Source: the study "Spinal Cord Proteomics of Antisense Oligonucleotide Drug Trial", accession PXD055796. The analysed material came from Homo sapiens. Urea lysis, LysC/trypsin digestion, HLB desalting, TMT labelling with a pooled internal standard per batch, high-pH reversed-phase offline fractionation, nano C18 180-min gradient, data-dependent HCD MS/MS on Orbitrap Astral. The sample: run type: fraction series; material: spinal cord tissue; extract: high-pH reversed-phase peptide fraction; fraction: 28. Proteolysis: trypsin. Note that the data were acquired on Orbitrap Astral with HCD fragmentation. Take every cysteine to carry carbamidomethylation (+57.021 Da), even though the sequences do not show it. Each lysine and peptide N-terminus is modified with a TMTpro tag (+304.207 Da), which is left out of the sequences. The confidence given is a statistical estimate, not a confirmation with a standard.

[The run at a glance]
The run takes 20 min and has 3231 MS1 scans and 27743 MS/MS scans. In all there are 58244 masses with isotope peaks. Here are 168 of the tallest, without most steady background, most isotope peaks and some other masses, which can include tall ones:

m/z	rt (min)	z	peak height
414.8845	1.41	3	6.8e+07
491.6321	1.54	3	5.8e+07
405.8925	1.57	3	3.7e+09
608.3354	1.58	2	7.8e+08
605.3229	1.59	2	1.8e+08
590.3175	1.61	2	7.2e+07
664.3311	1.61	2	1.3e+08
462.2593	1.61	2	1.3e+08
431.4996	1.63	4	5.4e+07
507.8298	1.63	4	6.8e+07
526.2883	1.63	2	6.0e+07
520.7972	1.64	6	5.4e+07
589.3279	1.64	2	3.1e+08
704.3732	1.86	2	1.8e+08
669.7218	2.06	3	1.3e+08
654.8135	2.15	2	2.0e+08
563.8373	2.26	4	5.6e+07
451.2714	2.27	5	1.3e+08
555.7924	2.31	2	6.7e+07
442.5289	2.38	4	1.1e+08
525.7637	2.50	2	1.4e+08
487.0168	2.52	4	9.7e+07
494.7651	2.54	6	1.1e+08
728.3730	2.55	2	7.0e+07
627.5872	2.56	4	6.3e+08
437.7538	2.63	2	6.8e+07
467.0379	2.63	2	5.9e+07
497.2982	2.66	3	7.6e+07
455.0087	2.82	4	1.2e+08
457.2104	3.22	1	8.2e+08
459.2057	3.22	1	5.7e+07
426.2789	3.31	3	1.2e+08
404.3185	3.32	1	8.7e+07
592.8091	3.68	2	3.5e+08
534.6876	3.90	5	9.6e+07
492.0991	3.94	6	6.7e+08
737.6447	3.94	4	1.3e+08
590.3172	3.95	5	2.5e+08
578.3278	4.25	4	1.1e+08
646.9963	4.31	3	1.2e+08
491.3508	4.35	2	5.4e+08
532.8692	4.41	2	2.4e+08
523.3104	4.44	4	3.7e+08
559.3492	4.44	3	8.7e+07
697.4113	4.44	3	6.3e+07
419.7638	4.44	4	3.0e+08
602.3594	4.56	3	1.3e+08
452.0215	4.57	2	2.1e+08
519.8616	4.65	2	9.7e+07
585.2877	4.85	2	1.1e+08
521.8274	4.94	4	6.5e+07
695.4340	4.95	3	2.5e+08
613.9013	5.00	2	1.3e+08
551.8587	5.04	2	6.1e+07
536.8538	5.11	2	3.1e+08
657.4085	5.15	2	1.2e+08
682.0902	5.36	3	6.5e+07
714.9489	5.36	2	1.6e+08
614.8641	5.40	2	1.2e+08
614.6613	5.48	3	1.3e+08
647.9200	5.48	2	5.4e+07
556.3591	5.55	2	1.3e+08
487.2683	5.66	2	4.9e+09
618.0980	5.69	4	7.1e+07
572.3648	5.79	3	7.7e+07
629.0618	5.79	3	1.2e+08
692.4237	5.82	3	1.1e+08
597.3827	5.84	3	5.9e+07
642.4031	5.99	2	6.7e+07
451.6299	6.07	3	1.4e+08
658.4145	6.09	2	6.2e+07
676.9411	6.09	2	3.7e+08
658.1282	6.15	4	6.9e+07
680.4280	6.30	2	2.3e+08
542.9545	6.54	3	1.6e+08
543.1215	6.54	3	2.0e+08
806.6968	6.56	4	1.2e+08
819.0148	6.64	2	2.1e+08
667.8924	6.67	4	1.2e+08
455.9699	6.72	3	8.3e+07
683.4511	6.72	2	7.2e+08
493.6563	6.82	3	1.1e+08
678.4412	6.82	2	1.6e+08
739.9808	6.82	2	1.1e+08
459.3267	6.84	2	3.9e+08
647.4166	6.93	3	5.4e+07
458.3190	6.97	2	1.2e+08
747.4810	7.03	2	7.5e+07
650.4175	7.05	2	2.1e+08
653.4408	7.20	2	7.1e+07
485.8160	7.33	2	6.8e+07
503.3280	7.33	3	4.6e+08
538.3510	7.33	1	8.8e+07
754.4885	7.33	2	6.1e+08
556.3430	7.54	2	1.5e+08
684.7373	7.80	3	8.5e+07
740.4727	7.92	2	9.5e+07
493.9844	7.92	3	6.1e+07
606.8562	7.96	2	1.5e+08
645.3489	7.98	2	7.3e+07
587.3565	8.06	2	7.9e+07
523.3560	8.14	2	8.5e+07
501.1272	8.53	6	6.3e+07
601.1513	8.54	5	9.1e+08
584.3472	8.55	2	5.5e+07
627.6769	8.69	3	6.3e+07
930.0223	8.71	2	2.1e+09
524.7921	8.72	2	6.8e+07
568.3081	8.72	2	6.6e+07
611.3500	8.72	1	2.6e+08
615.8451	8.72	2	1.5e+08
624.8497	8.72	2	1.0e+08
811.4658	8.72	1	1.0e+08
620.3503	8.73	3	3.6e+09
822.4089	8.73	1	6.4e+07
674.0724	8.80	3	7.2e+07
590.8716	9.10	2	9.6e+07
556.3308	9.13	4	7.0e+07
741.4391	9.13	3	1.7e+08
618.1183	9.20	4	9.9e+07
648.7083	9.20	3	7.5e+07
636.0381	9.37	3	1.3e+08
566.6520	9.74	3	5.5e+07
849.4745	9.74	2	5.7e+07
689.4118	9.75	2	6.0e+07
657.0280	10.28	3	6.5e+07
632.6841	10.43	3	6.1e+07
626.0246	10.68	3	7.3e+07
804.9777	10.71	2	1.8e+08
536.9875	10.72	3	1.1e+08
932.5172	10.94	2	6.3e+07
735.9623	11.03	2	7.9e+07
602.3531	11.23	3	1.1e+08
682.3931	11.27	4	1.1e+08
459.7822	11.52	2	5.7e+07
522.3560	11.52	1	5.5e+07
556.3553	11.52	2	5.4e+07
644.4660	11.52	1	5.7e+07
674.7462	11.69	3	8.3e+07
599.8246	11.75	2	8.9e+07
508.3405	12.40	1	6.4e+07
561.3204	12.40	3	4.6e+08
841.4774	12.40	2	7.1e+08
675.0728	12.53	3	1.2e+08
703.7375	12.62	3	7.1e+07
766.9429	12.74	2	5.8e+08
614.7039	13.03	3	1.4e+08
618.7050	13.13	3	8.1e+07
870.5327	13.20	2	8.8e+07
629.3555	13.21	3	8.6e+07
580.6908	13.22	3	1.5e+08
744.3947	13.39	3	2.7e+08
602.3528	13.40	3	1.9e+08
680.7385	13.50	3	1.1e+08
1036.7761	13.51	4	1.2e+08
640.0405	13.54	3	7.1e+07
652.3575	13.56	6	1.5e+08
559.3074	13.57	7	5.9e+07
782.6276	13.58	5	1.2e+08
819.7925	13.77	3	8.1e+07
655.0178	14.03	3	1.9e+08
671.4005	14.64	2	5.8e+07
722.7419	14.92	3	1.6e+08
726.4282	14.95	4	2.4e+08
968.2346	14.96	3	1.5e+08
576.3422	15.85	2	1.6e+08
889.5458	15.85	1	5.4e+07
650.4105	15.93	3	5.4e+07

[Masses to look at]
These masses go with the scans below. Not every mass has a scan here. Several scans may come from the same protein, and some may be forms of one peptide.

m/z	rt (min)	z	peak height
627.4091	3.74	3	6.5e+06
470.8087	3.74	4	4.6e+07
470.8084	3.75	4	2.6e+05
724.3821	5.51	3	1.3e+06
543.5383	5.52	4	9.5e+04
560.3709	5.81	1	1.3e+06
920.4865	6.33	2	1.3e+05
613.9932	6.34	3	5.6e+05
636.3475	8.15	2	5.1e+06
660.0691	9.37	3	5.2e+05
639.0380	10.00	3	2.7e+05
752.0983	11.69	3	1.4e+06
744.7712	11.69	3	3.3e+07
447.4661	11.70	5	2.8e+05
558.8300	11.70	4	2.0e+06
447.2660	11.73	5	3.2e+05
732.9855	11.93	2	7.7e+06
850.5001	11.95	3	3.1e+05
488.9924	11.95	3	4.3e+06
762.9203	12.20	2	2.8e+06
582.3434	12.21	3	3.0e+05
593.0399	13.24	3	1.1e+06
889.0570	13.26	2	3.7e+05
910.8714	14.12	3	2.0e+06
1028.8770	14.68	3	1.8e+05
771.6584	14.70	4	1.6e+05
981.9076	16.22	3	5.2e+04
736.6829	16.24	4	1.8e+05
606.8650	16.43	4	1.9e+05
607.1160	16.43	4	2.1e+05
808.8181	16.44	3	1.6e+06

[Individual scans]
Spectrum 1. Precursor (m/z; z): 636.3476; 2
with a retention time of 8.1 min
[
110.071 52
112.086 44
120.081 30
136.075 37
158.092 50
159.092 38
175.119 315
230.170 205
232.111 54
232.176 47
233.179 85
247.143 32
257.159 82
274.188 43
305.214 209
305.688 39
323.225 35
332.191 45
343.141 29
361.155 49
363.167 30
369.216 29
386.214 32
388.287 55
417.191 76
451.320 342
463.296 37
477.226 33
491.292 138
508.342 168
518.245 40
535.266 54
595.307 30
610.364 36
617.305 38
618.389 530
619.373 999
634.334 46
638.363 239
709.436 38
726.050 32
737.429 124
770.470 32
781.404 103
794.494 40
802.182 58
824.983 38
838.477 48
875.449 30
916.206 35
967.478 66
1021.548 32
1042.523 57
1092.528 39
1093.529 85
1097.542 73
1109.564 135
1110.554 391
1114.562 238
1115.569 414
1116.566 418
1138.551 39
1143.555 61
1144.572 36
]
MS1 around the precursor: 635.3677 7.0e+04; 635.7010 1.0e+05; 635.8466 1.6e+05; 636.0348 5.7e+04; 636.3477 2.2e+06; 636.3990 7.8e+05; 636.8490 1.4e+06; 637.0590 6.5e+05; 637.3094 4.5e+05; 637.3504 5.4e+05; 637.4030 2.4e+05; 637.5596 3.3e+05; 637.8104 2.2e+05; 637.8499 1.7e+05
Assignments: 112.086 [Imm-R-NH3], 120.081 [Imm-F], 158.092 [y(1)-NH3], 159.092 [Imm-W], 175.119 [y(1)], 257.159 [y(2)-NH3], 274.188 [y(2)], 305.214 [whole tag], 343.141 [int. VTC-H2O], 361.155 [int. VTC], 417.191 [y(3)-NH3], 463.296 [a(1)], 491.292 [b(1)], 518.245 [y(4)-NH3], 535.266 [y(4)], 610.364 [a(2)], 617.305 [y(5)-NH3], 634.334 [y(5)], 638.363 [b(2)], 709.436 [a(3)], 737.429 [b(3)], 781.404 [y(6)], 838.477 [b(4)]
Possible identities: {"WFVTCVR": 0.99}
Source protein: Valine--tRNA ligase (VARS1, P26640)

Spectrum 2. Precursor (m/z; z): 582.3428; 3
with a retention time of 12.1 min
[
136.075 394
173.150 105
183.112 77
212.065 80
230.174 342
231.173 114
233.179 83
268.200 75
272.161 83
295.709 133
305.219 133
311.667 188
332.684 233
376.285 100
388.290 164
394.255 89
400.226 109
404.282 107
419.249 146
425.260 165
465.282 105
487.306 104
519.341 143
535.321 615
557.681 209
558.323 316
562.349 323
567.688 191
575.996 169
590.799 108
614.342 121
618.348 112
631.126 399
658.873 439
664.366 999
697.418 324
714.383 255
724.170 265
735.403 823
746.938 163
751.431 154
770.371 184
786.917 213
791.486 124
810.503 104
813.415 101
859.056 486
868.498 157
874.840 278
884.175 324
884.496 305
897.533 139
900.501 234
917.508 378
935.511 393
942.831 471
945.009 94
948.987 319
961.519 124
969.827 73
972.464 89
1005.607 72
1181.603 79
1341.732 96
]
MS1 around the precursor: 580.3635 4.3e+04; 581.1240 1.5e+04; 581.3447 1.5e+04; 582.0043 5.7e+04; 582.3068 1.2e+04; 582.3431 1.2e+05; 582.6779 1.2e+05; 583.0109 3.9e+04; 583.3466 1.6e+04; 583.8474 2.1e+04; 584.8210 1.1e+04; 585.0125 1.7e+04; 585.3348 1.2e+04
Assignments: 136.075 [Imm-Y], 272.161 [int. ALS], 376.285 [a(1)], 404.282 [b(1)], 535.321 [b(2)], 664.366 [b(3)], 697.418 [y(3)], 735.403 [b(4)], 810.503 [y(4)], 897.533 [y(5)], 917.508 [b(6)-H2O], 935.511 [b(6)], 1341.732 [y(9)]
Possible identities: {"VMEALSLYT[-18.0106]K": 0.85}
Source protein: Signal transducing adapter molecule 1 (STAM, Q92783)

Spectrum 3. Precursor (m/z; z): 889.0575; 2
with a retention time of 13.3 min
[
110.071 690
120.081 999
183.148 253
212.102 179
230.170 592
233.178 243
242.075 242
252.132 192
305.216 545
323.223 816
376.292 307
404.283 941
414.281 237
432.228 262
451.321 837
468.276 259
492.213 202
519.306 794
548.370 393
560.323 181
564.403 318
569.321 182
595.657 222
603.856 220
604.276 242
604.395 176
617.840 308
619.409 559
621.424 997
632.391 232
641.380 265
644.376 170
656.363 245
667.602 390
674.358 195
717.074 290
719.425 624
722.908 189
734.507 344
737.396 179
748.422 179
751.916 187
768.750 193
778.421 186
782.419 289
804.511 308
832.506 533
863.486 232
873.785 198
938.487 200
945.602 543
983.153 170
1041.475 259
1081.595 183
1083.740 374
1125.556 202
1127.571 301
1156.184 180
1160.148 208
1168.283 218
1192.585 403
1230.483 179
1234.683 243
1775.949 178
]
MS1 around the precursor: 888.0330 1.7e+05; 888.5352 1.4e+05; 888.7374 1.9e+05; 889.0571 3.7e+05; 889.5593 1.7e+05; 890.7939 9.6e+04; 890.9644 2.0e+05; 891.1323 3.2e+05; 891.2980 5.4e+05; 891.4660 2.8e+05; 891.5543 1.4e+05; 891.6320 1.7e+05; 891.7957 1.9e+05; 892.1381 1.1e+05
Assignments: 305.216 [whole tag], 376.292 [a(1)], 404.283 [b(1)], 451.321 [y(1)], 519.306 [b(2)], 564.403 [y(2)], 604.395 [a(3)], 621.424 [y(3)], 632.391 [b(3)], 719.425 [b(4)], 734.507 [y(4)], 804.511 [a(5)], 832.506 [b(5)], 945.602 [y(6)]
Possible identities: {"VDLSLPNIGIK": 0.99}
Source protein: Mevalonate kinase (MVK, Q03426)

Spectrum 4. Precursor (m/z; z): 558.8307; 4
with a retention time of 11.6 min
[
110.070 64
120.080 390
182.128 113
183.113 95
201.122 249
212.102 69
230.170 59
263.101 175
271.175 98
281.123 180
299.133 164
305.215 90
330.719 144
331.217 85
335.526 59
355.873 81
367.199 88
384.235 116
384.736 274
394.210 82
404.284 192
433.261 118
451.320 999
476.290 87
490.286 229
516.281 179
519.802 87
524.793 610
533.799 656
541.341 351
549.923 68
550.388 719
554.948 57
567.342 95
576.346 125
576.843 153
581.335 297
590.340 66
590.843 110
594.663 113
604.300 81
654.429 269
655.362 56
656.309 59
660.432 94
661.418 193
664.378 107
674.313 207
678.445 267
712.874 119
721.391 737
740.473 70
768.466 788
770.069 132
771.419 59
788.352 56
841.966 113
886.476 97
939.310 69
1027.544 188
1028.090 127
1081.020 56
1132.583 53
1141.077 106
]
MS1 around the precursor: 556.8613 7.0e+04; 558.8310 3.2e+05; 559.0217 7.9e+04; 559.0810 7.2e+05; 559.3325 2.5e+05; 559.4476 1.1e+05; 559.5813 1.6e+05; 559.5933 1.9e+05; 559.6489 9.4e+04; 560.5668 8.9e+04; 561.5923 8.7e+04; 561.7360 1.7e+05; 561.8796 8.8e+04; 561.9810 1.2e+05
Assignments: 110.070 [Imm-H], 120.080 [Imm-F], 183.113 [int. SL-H2O], 201.122 [int. SL], 212.102 [int. NP], 263.101 [int. FD], 271.175 [b(2)++], 281.123 [int. PNS-H2O], 299.133 [int. PNS], 305.215 [whole tag], 331.217 [y(3)-NH3++], 384.736 [b(4)++], 404.284 [b(1)], 433.261 [b(5)++], 451.320 [y(1)], 490.286 [b(6)++], 524.793 [b(7)-H2O++], 533.799 [b(7)++], 541.341 [b(2)], 550.388 [y(2)], 581.335 [b(8)-H2O++], 590.340 [b(8)++], 654.429 [b(3)], 655.362 [b(9)-NH3++], 660.432 [y(3)-H2O], 661.418 [y(3)-NH3], 674.313 [int. PNSLFD], 678.445 [y(3)], 712.874 [b(10)-NH3++], 721.391 [b(10)++], 740.473 [a(4)], 768.466 [b(4)], 841.966 [b(12)++]
Possible identities: {"VHINPNSLFDIQVK": 0.99}
Source protein: Glycogen phosphorylase, muscle form (PYGM, P11217)

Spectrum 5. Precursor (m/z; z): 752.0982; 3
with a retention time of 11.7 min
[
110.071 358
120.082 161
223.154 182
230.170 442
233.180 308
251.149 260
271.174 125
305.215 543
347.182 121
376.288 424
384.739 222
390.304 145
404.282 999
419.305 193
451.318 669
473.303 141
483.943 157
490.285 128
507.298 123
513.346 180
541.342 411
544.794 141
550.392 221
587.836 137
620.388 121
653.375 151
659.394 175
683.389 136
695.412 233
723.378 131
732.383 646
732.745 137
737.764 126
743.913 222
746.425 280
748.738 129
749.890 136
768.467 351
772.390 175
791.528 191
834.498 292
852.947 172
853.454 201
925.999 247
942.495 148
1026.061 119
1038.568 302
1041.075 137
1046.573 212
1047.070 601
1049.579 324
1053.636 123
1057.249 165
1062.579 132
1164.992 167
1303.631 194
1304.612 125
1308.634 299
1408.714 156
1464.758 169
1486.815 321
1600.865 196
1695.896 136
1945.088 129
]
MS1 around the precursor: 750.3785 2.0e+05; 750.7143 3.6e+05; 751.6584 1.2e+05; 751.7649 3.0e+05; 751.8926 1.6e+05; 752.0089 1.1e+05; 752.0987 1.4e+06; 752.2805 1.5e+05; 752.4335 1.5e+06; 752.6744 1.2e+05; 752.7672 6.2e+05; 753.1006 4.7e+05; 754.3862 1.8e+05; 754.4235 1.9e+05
Assignments: none made
Possible identities: not identified

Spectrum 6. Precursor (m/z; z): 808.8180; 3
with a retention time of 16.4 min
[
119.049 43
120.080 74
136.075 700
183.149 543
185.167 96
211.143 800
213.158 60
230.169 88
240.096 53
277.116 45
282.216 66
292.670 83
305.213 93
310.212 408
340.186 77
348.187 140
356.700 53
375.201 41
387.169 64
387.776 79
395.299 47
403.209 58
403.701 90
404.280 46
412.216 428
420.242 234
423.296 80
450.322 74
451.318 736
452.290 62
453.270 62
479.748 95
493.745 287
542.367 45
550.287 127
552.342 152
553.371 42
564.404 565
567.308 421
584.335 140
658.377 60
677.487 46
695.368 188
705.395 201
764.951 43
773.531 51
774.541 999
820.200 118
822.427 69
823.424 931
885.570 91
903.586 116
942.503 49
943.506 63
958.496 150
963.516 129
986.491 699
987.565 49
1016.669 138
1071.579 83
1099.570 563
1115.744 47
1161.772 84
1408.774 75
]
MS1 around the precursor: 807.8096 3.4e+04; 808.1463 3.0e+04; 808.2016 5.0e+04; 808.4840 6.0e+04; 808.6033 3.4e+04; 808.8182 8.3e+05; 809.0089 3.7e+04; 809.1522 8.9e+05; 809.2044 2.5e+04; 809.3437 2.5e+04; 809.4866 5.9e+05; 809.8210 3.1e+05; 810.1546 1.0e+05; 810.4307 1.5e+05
Assignments: 120.080 [Imm-F], 136.075 [Imm-Y], 183.149 [int. LP-CO], 185.167 [int. LV-CO], 211.143 [int. LP], 213.158 [int. LV], 305.213 [whole tag], 310.212 [int. PLV], 340.186 [int. IEP], 387.776 [y(4)++], 420.242 [b(1)], 423.296 [int. LPLV], 451.318 [y(1)], 452.290 [y(5)++], 453.270 [int. IEPL], 552.342 [int. PLVIE], 564.404 [y(2)], 567.308 [b(2)], 677.487 [y(3)], 695.368 [b(3)], 774.541 [y(4)], 823.424 [b(4)], 885.570 [y(5)-H2O], 903.586 [y(5)], 958.496 [a(5)], 986.491 [b(5)], 1016.669 [y(6)], 1071.579 [a(6)], 1099.570 [b(6)], 1115.744 [y(7)], 1408.774 [b(9)]
Possible identities: {"DFQQYLPLVIEPLIK": 0.99}
Source protein: Ran-binding protein 6 (RANBP6, O60518)

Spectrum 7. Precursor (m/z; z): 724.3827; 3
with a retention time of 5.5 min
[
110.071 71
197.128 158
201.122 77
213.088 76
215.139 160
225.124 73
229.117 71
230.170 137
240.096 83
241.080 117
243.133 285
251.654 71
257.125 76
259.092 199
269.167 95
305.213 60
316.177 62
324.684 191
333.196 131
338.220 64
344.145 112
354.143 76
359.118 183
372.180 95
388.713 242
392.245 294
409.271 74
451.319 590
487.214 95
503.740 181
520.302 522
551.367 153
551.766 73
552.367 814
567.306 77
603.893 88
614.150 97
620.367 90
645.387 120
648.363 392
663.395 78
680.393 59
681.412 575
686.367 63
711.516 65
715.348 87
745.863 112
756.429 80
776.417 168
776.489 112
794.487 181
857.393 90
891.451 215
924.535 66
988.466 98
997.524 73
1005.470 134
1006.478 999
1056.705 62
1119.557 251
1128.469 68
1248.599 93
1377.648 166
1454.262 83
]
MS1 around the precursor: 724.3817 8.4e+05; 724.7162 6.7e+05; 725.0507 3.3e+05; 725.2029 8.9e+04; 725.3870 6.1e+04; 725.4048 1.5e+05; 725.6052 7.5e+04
Assignments: 201.122 [int. DI-CO], 215.139 [int. IE-CO], 225.124 [int. IE-H2O], 229.117 [int. DI], 241.080 [int. EE-H2O], 243.133 [int. IE], 257.125 [int. QQ], 259.092 [int. EE], 305.213 [whole tag], 344.145 [int. DDI], 359.118 [int. QDD], 392.245 [b(1)], 451.319 [y(1)], 520.302 [b(2)], 552.367 [y(2)], 620.367 [a(3)], 648.363 [b(3)], 663.395 [y(3)-H2O], 681.412 [y(3)], 776.417 [b(4)], 776.489 [y(4)-H2O], 794.487 [y(4)], 891.451 [b(5)], 988.466 [b(6)-H2O], 1006.478 [b(6)], 1119.557 [b(7)], 1248.599 [b(8)], 1377.648 [b(9)]
Possible identities: {"SQQQDDIEELETK": 0.99}
Source protein: Serine/threonine-protein kinase WNK1 (WNK1, Q9H4A3)

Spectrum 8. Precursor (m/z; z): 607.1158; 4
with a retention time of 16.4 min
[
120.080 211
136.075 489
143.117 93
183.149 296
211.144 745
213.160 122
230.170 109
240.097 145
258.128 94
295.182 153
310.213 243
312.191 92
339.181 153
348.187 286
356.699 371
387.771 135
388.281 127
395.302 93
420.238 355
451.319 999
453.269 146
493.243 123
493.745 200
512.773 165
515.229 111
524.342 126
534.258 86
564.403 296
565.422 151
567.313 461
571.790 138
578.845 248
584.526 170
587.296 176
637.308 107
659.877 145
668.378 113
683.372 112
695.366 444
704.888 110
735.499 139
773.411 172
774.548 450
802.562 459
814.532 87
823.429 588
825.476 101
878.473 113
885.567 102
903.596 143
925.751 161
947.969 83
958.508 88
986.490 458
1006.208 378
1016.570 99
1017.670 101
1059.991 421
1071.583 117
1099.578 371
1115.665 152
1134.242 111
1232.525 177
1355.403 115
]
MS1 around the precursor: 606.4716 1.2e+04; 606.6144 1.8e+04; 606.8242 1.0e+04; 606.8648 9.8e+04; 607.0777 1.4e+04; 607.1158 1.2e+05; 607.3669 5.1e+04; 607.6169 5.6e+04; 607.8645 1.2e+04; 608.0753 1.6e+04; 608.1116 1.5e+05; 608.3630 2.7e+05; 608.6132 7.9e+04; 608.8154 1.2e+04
Assignments: 120.080 [Imm-F], 136.075 [Imm-Y], 310.213 [int. PLV], 387.771 [y(4)++], 420.238 [b(1)], 451.319 [y(1)], 453.269 [int. IEPL], 564.403 [y(2)], 567.313 [b(2)], 695.366 [b(3)], 774.548 [y(4)], 823.429 [b(4)], 885.567 [y(5)-H2O], 903.596 [y(5)], 986.490 [b(5)], 1071.583 [a(6)], 1099.578 [b(6)]
Possible identities: {"DFQQYLPLVIEPLIK selected as M+1": 0.99}
Source protein: Ran-binding protein 6 (RANBP6, O60518)

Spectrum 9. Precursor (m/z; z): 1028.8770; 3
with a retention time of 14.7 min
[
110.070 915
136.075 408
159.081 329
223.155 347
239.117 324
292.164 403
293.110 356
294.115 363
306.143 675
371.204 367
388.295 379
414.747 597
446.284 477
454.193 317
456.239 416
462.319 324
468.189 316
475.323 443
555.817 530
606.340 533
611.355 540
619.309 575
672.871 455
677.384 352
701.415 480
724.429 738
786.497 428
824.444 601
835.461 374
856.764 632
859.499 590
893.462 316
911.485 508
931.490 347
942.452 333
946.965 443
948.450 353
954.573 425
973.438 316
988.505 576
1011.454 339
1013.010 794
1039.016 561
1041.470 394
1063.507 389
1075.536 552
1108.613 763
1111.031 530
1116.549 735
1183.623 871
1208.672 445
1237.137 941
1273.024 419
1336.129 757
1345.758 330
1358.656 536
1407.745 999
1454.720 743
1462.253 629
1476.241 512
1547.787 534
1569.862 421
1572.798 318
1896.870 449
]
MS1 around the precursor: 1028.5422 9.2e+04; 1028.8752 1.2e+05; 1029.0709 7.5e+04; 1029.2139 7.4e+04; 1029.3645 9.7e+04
Assignments: 110.070 [Imm-H], 136.075 [Imm-Y], 306.143 [int. AFS], 606.340 [b(3)], 611.355 [y(2)], 672.871 [y(8)++], 677.384 [b(4)], 724.429 [y(3)], 824.444 [b(5)], 835.461 [y(4)-NH3], 859.499 [y(11)++], 893.462 [b(6)-H2O], 911.485 [b(6)], 988.505 [b(14)++], 1108.613 [y(6)], 1116.549 [b(16)++], 1237.137 [b(18)++]
Possible identities: {"TEAAFSYYEFLLHVQQQICK selected as M+1": 0.99}
Source protein: Protein transport protein Sec24B (SEC24B, O95487)

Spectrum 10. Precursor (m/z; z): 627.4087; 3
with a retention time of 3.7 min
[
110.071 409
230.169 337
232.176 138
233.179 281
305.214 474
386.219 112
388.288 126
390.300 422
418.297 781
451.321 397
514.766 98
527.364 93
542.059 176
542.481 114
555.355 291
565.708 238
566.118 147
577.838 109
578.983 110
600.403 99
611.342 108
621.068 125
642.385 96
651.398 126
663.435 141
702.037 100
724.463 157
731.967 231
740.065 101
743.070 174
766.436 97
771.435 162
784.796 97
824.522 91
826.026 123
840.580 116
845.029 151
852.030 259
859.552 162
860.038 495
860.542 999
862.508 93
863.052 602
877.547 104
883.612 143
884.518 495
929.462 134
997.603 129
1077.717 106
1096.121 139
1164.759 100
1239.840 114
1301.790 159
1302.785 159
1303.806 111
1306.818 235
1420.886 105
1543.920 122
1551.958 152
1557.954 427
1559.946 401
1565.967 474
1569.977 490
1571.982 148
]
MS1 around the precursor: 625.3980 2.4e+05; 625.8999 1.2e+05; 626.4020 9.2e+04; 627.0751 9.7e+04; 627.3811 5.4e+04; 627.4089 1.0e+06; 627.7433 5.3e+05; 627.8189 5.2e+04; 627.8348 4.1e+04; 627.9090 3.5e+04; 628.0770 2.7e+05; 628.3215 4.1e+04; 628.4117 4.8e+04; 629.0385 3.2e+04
Assignments: 110.071 [Imm-H], 305.214 [whole tag], 386.219 [b(4)++], 390.300 [a(1)], 418.297 [b(1)], 451.321 [y(1)], 527.364 [a(2)], 555.355 [b(2)], 642.385 [b(3)], 663.435 [y(6)++], 731.967 [y(7)++], 771.435 [b(4)], 883.612 [y(2)], 884.518 [b(5)], 997.603 [b(6)]
Possible identities: {"IHSEILKK": 0.99}
Source protein: Glycogen phosphorylase, muscle form (PYGM, P11217)

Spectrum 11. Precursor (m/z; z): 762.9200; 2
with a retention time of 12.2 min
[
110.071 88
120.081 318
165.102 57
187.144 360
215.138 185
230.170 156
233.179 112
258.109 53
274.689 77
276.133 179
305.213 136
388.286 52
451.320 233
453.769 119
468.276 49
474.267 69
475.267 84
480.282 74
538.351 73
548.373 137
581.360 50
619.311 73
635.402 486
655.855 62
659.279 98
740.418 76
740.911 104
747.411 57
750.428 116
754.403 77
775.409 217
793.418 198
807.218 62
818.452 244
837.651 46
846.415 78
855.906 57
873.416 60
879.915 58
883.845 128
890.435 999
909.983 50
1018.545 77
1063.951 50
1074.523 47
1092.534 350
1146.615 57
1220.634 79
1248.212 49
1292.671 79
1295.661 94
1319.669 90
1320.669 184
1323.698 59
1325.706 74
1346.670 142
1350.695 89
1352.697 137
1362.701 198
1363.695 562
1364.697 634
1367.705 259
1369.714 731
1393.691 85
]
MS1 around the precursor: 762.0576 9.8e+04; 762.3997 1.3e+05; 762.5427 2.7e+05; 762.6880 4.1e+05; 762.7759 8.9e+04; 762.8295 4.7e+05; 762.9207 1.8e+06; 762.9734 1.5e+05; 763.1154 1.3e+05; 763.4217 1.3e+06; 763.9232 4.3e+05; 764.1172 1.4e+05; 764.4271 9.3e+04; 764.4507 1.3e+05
Assignments: 110.071 [Imm-H], 305.213 [whole tag], 451.320 [y(1)], 538.351 [y(2)], 635.402 [y(3)], 754.403 [prec-NH3++], 890.435 [b(5)], 1018.545 [y(6)], 1074.523 [b(7)]
Possible identities: {"TTDHMPSK": 0.90}
Source protein: TBC domain-containing protein kinase-like protein (TBCK, Q8TEA7)

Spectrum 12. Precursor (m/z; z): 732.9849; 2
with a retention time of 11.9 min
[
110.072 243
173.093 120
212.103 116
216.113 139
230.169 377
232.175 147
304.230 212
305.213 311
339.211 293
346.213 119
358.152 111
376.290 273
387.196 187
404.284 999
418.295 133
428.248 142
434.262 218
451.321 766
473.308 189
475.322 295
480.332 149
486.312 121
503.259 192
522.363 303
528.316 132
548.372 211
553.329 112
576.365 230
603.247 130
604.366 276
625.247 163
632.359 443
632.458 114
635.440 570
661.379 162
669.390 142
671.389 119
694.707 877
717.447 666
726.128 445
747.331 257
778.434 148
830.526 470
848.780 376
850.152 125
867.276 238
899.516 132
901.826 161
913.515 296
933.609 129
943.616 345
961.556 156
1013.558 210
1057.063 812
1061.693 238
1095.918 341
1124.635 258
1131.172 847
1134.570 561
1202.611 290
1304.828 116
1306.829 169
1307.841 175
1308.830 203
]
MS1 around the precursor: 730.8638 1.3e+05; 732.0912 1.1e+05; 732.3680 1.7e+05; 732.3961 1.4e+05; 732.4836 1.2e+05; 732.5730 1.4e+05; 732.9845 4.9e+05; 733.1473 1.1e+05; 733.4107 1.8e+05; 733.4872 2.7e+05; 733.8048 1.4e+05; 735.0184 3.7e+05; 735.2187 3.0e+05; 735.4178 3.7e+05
Assignments: 305.213 [whole tag], 376.290 [a(1)], 404.284 [b(1)], 451.321 [y(1)], 475.322 [b(2)], 522.363 [y(2)], 576.365 [a(3)], 604.366 [b(3)], 635.440 [y(3)], 717.447 [b(4)], 830.526 [b(5)], 943.616 [b(6)], 1061.693 [y(7)]
Possible identities: {"VAELLLAK": 0.99}
Source protein: Queuosine 5'-phosphate N-glycosylase/hydrolase (QNG1, Q5T6V5)

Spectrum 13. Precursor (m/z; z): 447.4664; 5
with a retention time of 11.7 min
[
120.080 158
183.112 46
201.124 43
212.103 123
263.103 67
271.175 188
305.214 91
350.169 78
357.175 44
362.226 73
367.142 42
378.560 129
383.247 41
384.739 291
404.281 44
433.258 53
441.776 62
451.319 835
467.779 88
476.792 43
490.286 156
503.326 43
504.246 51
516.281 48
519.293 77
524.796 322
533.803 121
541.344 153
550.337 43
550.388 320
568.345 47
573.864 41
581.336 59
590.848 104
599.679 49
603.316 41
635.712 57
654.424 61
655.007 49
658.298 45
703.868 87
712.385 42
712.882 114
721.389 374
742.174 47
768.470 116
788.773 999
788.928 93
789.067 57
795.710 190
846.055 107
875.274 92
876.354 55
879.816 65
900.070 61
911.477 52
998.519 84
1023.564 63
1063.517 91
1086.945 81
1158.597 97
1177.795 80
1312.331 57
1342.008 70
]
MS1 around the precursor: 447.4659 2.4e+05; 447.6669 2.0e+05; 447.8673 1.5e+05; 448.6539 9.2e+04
Assignments: 120.080 [Imm-F], 183.112 [int. SL-H2O], 201.124 [int. SL], 212.103 [int. NP], 263.103 [int. FD], 271.175 [b(2)++], 305.214 [whole tag], 357.175 [int. DIQ], 384.739 [b(4)++], 404.281 [b(1)], 433.258 [b(5)++], 451.319 [y(1)], 490.286 [b(6)++], 504.246 [int. FDIQ], 524.796 [b(7)-H2O++], 533.803 [b(7)++], 541.344 [b(2)], 550.388 [y(2)], 581.336 [b(8)-H2O++], 654.424 [b(3)], 712.385 [b(10)-H2O++], 712.882 [b(10)-NH3++], 721.389 [b(10)++], 768.470 [b(4)]
Possible identities: {"VHINPNSLFDIQVK selected as M+1": 0.99}
Source protein: Glycogen phosphorylase, muscle form (PYGM, P11217)

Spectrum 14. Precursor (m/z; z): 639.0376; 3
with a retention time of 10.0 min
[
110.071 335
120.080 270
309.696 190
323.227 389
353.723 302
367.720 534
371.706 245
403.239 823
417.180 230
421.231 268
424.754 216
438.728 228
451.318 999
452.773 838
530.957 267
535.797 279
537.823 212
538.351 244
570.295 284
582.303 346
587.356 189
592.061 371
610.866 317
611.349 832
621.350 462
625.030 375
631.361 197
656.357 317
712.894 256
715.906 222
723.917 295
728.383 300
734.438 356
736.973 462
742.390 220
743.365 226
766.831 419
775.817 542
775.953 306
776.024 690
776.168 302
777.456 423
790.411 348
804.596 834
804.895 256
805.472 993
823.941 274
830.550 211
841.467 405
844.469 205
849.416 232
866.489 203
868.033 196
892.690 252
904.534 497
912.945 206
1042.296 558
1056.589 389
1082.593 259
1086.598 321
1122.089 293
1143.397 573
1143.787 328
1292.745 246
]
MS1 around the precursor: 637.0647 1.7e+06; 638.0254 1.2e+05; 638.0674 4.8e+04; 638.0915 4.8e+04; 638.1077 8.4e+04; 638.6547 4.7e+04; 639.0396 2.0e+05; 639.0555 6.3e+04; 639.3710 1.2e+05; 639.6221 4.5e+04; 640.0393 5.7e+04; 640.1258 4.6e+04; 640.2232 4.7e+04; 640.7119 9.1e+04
Assignments: 371.706 [y(3)++], 421.231 [y(4)++], 451.318 [y(1)], 611.349 [y(2)], 621.350 [b(4)], 734.438 [b(5)], 742.390 [y(3)], 805.472 [b(6)], 841.467 [y(4)], 904.534 [b(7)]
Possible identities: {"TASGIAVVAVMCK": 0.99}
Source protein: Elongator complex protein 3 (ELP3, Q9H9T3)

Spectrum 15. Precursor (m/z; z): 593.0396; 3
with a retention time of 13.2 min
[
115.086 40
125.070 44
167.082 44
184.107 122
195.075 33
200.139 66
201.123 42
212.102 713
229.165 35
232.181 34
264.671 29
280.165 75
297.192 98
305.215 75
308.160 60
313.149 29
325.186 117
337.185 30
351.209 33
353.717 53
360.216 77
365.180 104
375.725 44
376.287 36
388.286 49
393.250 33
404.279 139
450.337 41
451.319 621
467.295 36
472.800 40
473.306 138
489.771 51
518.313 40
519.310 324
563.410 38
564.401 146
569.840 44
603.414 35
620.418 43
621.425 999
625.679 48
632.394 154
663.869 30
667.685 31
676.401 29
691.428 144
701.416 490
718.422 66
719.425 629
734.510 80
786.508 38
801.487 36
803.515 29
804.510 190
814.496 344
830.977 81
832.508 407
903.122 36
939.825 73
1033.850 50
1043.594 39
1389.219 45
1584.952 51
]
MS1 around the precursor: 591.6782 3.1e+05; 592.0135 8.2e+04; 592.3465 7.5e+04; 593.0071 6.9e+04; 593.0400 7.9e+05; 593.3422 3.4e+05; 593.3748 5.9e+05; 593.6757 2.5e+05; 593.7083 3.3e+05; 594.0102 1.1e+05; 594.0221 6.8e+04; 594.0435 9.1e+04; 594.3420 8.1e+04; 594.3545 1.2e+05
The same neutral mass as scan 3, in a different charge state and at about the same time. Recurring here: scan 3's b(2), b(3), b(4), b(5), y(1), y(2), y(3) and y(4).
Assignments: 184.107 [int. PN-CO], 201.123 [int. LS], 212.102 [int. PN], 305.215 [whole tag], 325.186 [int. LPN], 376.287 [a(1)], 404.279 [b(1)], 451.319 [y(1)], 473.306 [y(6)++], 519.310 [b(2)], 564.401 [y(2)], 603.414 [y(3)-H2O], 621.425 [y(3)], 632.394 [b(3)], 691.428 [a(4)], 701.416 [b(4)-H2O], 719.425 [b(4)], 734.510 [y(4)], 804.510 [a(5)], 814.496 [b(5)-H2O], 832.508 [b(5)], 1043.594 [b(7)]
Possible identities: {"VDLSLPNIGIK": 0.99}
Source protein: Mevalonate kinase (MVK, Q03426)

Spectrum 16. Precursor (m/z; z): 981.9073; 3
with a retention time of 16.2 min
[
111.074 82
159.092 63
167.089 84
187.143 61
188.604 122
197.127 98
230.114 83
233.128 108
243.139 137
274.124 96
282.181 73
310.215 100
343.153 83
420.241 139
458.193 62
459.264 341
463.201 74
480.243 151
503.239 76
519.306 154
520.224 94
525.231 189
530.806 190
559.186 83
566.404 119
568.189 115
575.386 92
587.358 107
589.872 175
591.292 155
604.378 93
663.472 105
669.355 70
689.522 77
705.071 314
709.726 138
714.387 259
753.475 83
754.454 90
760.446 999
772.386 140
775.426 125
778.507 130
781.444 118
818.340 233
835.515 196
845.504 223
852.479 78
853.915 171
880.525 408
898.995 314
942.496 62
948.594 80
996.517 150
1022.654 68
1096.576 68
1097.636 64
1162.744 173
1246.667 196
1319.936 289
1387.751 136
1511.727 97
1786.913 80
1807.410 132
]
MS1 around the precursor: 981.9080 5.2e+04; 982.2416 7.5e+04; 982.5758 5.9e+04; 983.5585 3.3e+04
Assignments: 663.472 [y(3)], 760.446 [b(9)++], 778.507 [y(4)], 835.515 [y(5)], 948.594 [y(6)], 1022.654 [b(4)], 1162.744 [y(8)]
Possible identities: {"KGDLSPAELMMLTIGDVIK": 0.90}
Source protein: Elongator complex protein 3 (ELP3, Q9H9T3)

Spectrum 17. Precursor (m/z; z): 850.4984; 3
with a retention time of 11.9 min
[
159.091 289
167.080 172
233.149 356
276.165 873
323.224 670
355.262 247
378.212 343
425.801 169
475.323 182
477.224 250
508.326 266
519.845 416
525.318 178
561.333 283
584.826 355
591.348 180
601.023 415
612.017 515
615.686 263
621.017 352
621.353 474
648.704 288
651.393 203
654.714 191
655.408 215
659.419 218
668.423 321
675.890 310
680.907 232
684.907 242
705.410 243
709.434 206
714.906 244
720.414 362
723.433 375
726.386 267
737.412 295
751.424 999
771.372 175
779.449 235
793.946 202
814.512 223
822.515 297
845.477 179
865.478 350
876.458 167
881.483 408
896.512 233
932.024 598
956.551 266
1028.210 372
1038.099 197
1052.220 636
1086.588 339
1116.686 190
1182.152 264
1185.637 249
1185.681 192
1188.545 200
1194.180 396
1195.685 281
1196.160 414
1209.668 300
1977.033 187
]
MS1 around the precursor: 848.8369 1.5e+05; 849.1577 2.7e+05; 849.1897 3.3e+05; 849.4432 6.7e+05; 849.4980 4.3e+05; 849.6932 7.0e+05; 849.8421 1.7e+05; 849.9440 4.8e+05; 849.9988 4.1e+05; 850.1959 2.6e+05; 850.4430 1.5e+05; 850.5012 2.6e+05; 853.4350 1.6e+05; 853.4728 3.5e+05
Assignments: 159.091 [Imm-W], 276.165 [y(2)], 425.801 [b(2)++], 659.419 [b(7)-H2O++], 668.423 [b(7)++], 876.458 [y(7)], 1086.588 [y(9)]
Possible identities: {"KIVEGISQPIWLVSDTR": 0.30}
Source protein: Phosphomevalonate kinase (PMVK, Q15126), if the peptide is right

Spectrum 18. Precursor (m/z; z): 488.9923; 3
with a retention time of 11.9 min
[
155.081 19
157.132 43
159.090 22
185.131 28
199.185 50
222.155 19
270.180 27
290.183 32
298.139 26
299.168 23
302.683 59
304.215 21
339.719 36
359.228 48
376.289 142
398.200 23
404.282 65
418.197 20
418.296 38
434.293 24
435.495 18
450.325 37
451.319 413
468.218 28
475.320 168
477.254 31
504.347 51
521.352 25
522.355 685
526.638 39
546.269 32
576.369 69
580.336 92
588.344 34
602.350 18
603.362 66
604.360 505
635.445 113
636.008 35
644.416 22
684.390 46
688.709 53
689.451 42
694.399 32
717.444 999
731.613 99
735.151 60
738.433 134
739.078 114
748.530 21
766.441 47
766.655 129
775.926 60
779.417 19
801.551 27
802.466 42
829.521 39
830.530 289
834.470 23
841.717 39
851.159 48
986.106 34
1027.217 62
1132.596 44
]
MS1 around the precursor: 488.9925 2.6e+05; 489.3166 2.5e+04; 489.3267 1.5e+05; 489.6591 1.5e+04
Same neutral mass as scan 12, in a different charge state and at about the same time. Recurring here: scan 12's b(1), b(2), b(3), b(4), b(5), y(1), y(2) and y(3).
Assignments: 376.289 [a(1)], 404.282 [b(1)], 434.293 [y(1)-NH3], 451.319 [y(1)], 475.320 [b(2)], 504.347 [y(2)-H2O], 522.355 [y(2)], 576.369 [a(3)], 604.360 [b(3)], 635.445 [y(3)], 689.451 [a(4)], 717.444 [b(4)], 748.530 [y(4)], 830.530 [b(5)]
Possible identities: {"VAELLLAK": 0.99}
Source protein: Queuosine 5'-phosphate N-glycosylase/hydrolase (QNG1, Q5T6V5)

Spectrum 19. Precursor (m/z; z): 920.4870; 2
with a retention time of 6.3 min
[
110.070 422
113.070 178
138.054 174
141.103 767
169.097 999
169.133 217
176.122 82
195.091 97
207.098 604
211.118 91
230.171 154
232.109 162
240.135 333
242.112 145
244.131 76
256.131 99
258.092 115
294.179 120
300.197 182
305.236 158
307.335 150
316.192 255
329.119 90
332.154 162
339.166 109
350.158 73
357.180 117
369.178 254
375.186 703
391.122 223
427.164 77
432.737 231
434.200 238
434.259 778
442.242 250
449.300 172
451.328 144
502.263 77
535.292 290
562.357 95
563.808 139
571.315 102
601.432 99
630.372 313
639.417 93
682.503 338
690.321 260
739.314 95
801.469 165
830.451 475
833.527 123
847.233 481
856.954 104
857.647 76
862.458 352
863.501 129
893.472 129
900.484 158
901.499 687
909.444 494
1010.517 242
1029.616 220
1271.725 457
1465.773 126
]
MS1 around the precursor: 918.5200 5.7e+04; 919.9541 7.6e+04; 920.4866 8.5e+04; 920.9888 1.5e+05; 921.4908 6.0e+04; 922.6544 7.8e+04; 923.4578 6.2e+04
Assignments: 207.098 [y(2)], 240.135 [int. AAP], 256.131 [int. PAS], 294.179 [int. PVP], 357.180 [y(4)-H2O], 369.178 [int. EAAP], 375.186 [y(4)], 434.259 [b(1)], 571.315 [y(6)], 630.372 [b(3)], 830.451 [b(5)], 901.499 [b(6)], 1010.517 [y(11)], 1465.773 [b(12)]
Possible identities: {"EPVEAAPAAEPVPAST": 0.90}
Source protein: ATP-dependent Clp protease proteolytic subunit, mitochondrial (CLPP, Q16740)

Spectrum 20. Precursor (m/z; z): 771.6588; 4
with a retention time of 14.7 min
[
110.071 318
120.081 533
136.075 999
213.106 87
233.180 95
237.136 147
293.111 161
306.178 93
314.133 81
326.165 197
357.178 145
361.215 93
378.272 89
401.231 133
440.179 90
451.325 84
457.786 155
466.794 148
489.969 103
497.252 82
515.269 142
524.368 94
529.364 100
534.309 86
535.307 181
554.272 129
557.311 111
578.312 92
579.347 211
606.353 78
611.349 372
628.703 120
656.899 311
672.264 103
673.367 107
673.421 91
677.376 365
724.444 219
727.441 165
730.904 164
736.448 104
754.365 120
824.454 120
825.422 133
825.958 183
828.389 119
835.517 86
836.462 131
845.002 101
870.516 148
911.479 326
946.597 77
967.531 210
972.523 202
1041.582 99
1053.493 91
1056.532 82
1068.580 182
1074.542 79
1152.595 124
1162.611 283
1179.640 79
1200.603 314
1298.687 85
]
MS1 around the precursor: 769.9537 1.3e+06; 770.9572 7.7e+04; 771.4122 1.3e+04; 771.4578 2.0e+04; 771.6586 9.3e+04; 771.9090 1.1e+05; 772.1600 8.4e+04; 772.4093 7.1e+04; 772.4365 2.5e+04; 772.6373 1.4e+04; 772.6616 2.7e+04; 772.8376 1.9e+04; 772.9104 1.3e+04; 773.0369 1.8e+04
Assignments: 110.071 [Imm-H], 120.081 [Imm-F], 136.075 [Imm-Y], 306.178 [y(2)++], 378.272 [a(1)], 440.179 [int. YEF], 451.325 [y(1)], 535.307 [b(2)], 606.353 [b(3)], 611.349 [y(2)], 677.376 [b(4)], 724.444 [y(3)], 824.454 [b(5)], 911.479 [b(6)], 1056.532 [b(7)-H2O], 1074.542 [b(7)]
Possible identities: {"TEAAFSYYEFLLHVQQQICK": 0.90}
Source protein: Protein transport protein Sec24B (SEC24B, O95487)

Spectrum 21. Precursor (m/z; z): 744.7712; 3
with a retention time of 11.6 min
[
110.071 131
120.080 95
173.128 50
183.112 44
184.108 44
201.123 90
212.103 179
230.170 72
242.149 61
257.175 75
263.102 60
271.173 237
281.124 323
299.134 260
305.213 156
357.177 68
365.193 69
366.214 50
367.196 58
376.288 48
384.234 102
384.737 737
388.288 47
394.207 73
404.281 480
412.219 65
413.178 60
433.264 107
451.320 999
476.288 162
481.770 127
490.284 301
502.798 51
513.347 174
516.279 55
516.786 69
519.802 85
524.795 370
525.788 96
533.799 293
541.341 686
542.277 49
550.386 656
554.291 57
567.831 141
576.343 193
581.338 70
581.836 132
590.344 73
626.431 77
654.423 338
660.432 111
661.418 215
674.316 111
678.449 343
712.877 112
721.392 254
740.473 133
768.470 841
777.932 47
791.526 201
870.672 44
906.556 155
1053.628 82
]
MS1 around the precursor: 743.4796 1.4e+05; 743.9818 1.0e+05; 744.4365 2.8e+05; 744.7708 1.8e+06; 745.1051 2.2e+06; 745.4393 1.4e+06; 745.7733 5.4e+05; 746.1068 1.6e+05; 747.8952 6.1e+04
Same neutral mass as scan 4, in a different charge state and at about the same time. Recurring here: scan 4's b(5)++, b(6)++, b(7)++, b(8)++, b(10)++, y(1), y(2) and y(3).
Assignments: 110.071 [Imm-H], 120.080 [Imm-F], 173.128 [int. SL-CO], 183.112 [int. SL-H2O], 184.108 [int. NP-CO], 201.123 [int. SL], 212.103 [int. NP], 242.149 [int. IQ], 263.102 [int. FD], 271.173 [b(2)++], 281.124 [int. PNS-H2O], 299.134 [int. PNS], 305.213 [whole tag], 357.177 [int. DIQ], 365.193 [int. HIN], 376.288 [a(1)], 384.737 [b(4)++], 404.281 [b(1)], 412.219 [int. PNSL], 413.178 [int. NPNS], 433.264 [b(5)++], 451.320 [y(1)], 481.770 [b(6)-NH3++], 490.284 [b(6)++], 513.347 [a(2)], 524.795 [b(7)-H2O++], 533.799 [b(7)++], 541.341 [b(2)], 550.386 [y(2)], 581.338 [b(8)-H2O++], 581.836 [b(8)-NH3++], 590.344 [b(8)++], 626.431 [a(3)], 654.423 [b(3)], 660.432 [y(3)-H2O], 661.418 [y(3)-NH3], 674.316 [int. PNSLFD], 678.449 [y(3)], 712.877 [b(10)-NH3++], 721.392 [b(10)++], 740.473 [a(4)], 768.470 [b(4)], 777.932 [b(11)++], 791.526 [y(4)], 906.556 [y(5)], 1053.628 [y(6)]
Possible identities: {"VHINPNSLFDIQVK": 0.99}
Source protein: Glycogen phosphorylase, muscle form (PYGM, P11217)

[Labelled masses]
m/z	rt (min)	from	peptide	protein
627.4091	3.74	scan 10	IHSEILKK	PYGM
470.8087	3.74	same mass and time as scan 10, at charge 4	IHSEILKK	PYGM
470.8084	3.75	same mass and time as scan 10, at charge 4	IHSEILKK	PYGM
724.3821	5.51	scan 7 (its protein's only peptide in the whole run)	SQQQDDIEELETK	WNK1 (rests on one peptide)
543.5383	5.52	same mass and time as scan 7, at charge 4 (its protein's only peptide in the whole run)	SQQQDDIEELETK	WNK1 (rests on one peptide)
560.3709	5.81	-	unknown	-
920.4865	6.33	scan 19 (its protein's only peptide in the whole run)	EPVEAAPAAEPVPAST	CLPP (rests on one peptide)
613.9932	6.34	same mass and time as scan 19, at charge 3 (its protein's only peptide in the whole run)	EPVEAAPAAEPVPAST	CLPP (rests on one peptide)
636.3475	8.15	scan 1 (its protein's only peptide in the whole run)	WFVTCVR	VARS1 (rests on one peptide)
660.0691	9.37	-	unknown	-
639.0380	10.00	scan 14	TASGIAVVAVMCK	ELP3
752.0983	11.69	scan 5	unknown	-
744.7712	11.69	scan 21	VHINPNSLFDIQVK	PYGM
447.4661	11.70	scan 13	VHINPNSLFDIQVK selected as M+1	PYGM
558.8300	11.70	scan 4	VHINPNSLFDIQVK	PYGM
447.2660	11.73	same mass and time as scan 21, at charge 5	VHINPNSLFDIQVK	PYGM
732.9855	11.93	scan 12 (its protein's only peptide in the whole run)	VAELLLAK	QNG1 (rests on one peptide)
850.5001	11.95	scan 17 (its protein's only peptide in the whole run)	KIVEGISQPIWLVSDTR (only a guess)	PMVK, if the peptide is right (rests on one peptide)
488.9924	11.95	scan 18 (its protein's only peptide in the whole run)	VAELLLAK	QNG1 (rests on one peptide)
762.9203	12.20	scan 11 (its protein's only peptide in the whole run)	TTDHMPSK	TBCK (rests on one peptide)
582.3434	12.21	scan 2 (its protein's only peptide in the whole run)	VMEALSLYT[-18.0106]K	STAM (rests on one peptide)
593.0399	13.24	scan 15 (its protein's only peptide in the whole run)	VDLSLPNIGIK	MVK (rests on one peptide)
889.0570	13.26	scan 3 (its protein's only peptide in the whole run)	VDLSLPNIGIK	MVK (rests on one peptide)
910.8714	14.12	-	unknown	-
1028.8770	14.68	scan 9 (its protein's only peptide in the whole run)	TEAAFSYYEFLLHVQQQICK selected as M+1	SEC24B (rests on one peptide)
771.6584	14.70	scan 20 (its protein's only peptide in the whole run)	TEAAFSYYEFLLHVQQQICK	SEC24B (rests on one peptide)
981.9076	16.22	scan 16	KGDLSPAELMMLTIGDVIK	ELP3
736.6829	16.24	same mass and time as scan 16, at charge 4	KGDLSPAELMMLTIGDVIK	ELP3
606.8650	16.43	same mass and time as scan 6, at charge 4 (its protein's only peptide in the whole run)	DFQQYLPLVIEPLIK	RANBP6 (rests on one peptide)
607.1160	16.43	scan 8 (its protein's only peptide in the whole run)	DFQQYLPLVIEPLIK selected as M+1	RANBP6 (rests on one peptide)
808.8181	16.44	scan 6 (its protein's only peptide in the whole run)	DFQQYLPLVIEPLIK	RANBP6 (rests on one peptide)

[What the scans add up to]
- Scans 4, 10, 13 and 21: 2 peptides of Glycogen phosphorylase, muscle form (PYGM, P11217). These scans cover residues 459-466 and 556-569 of its 842 residues.
- Scans 14 and 16: 2 peptides of Elongator complex protein 3 (ELP3, Q9H9T3). These scans cover residues 6-24 and 83-95 of its 547 residues.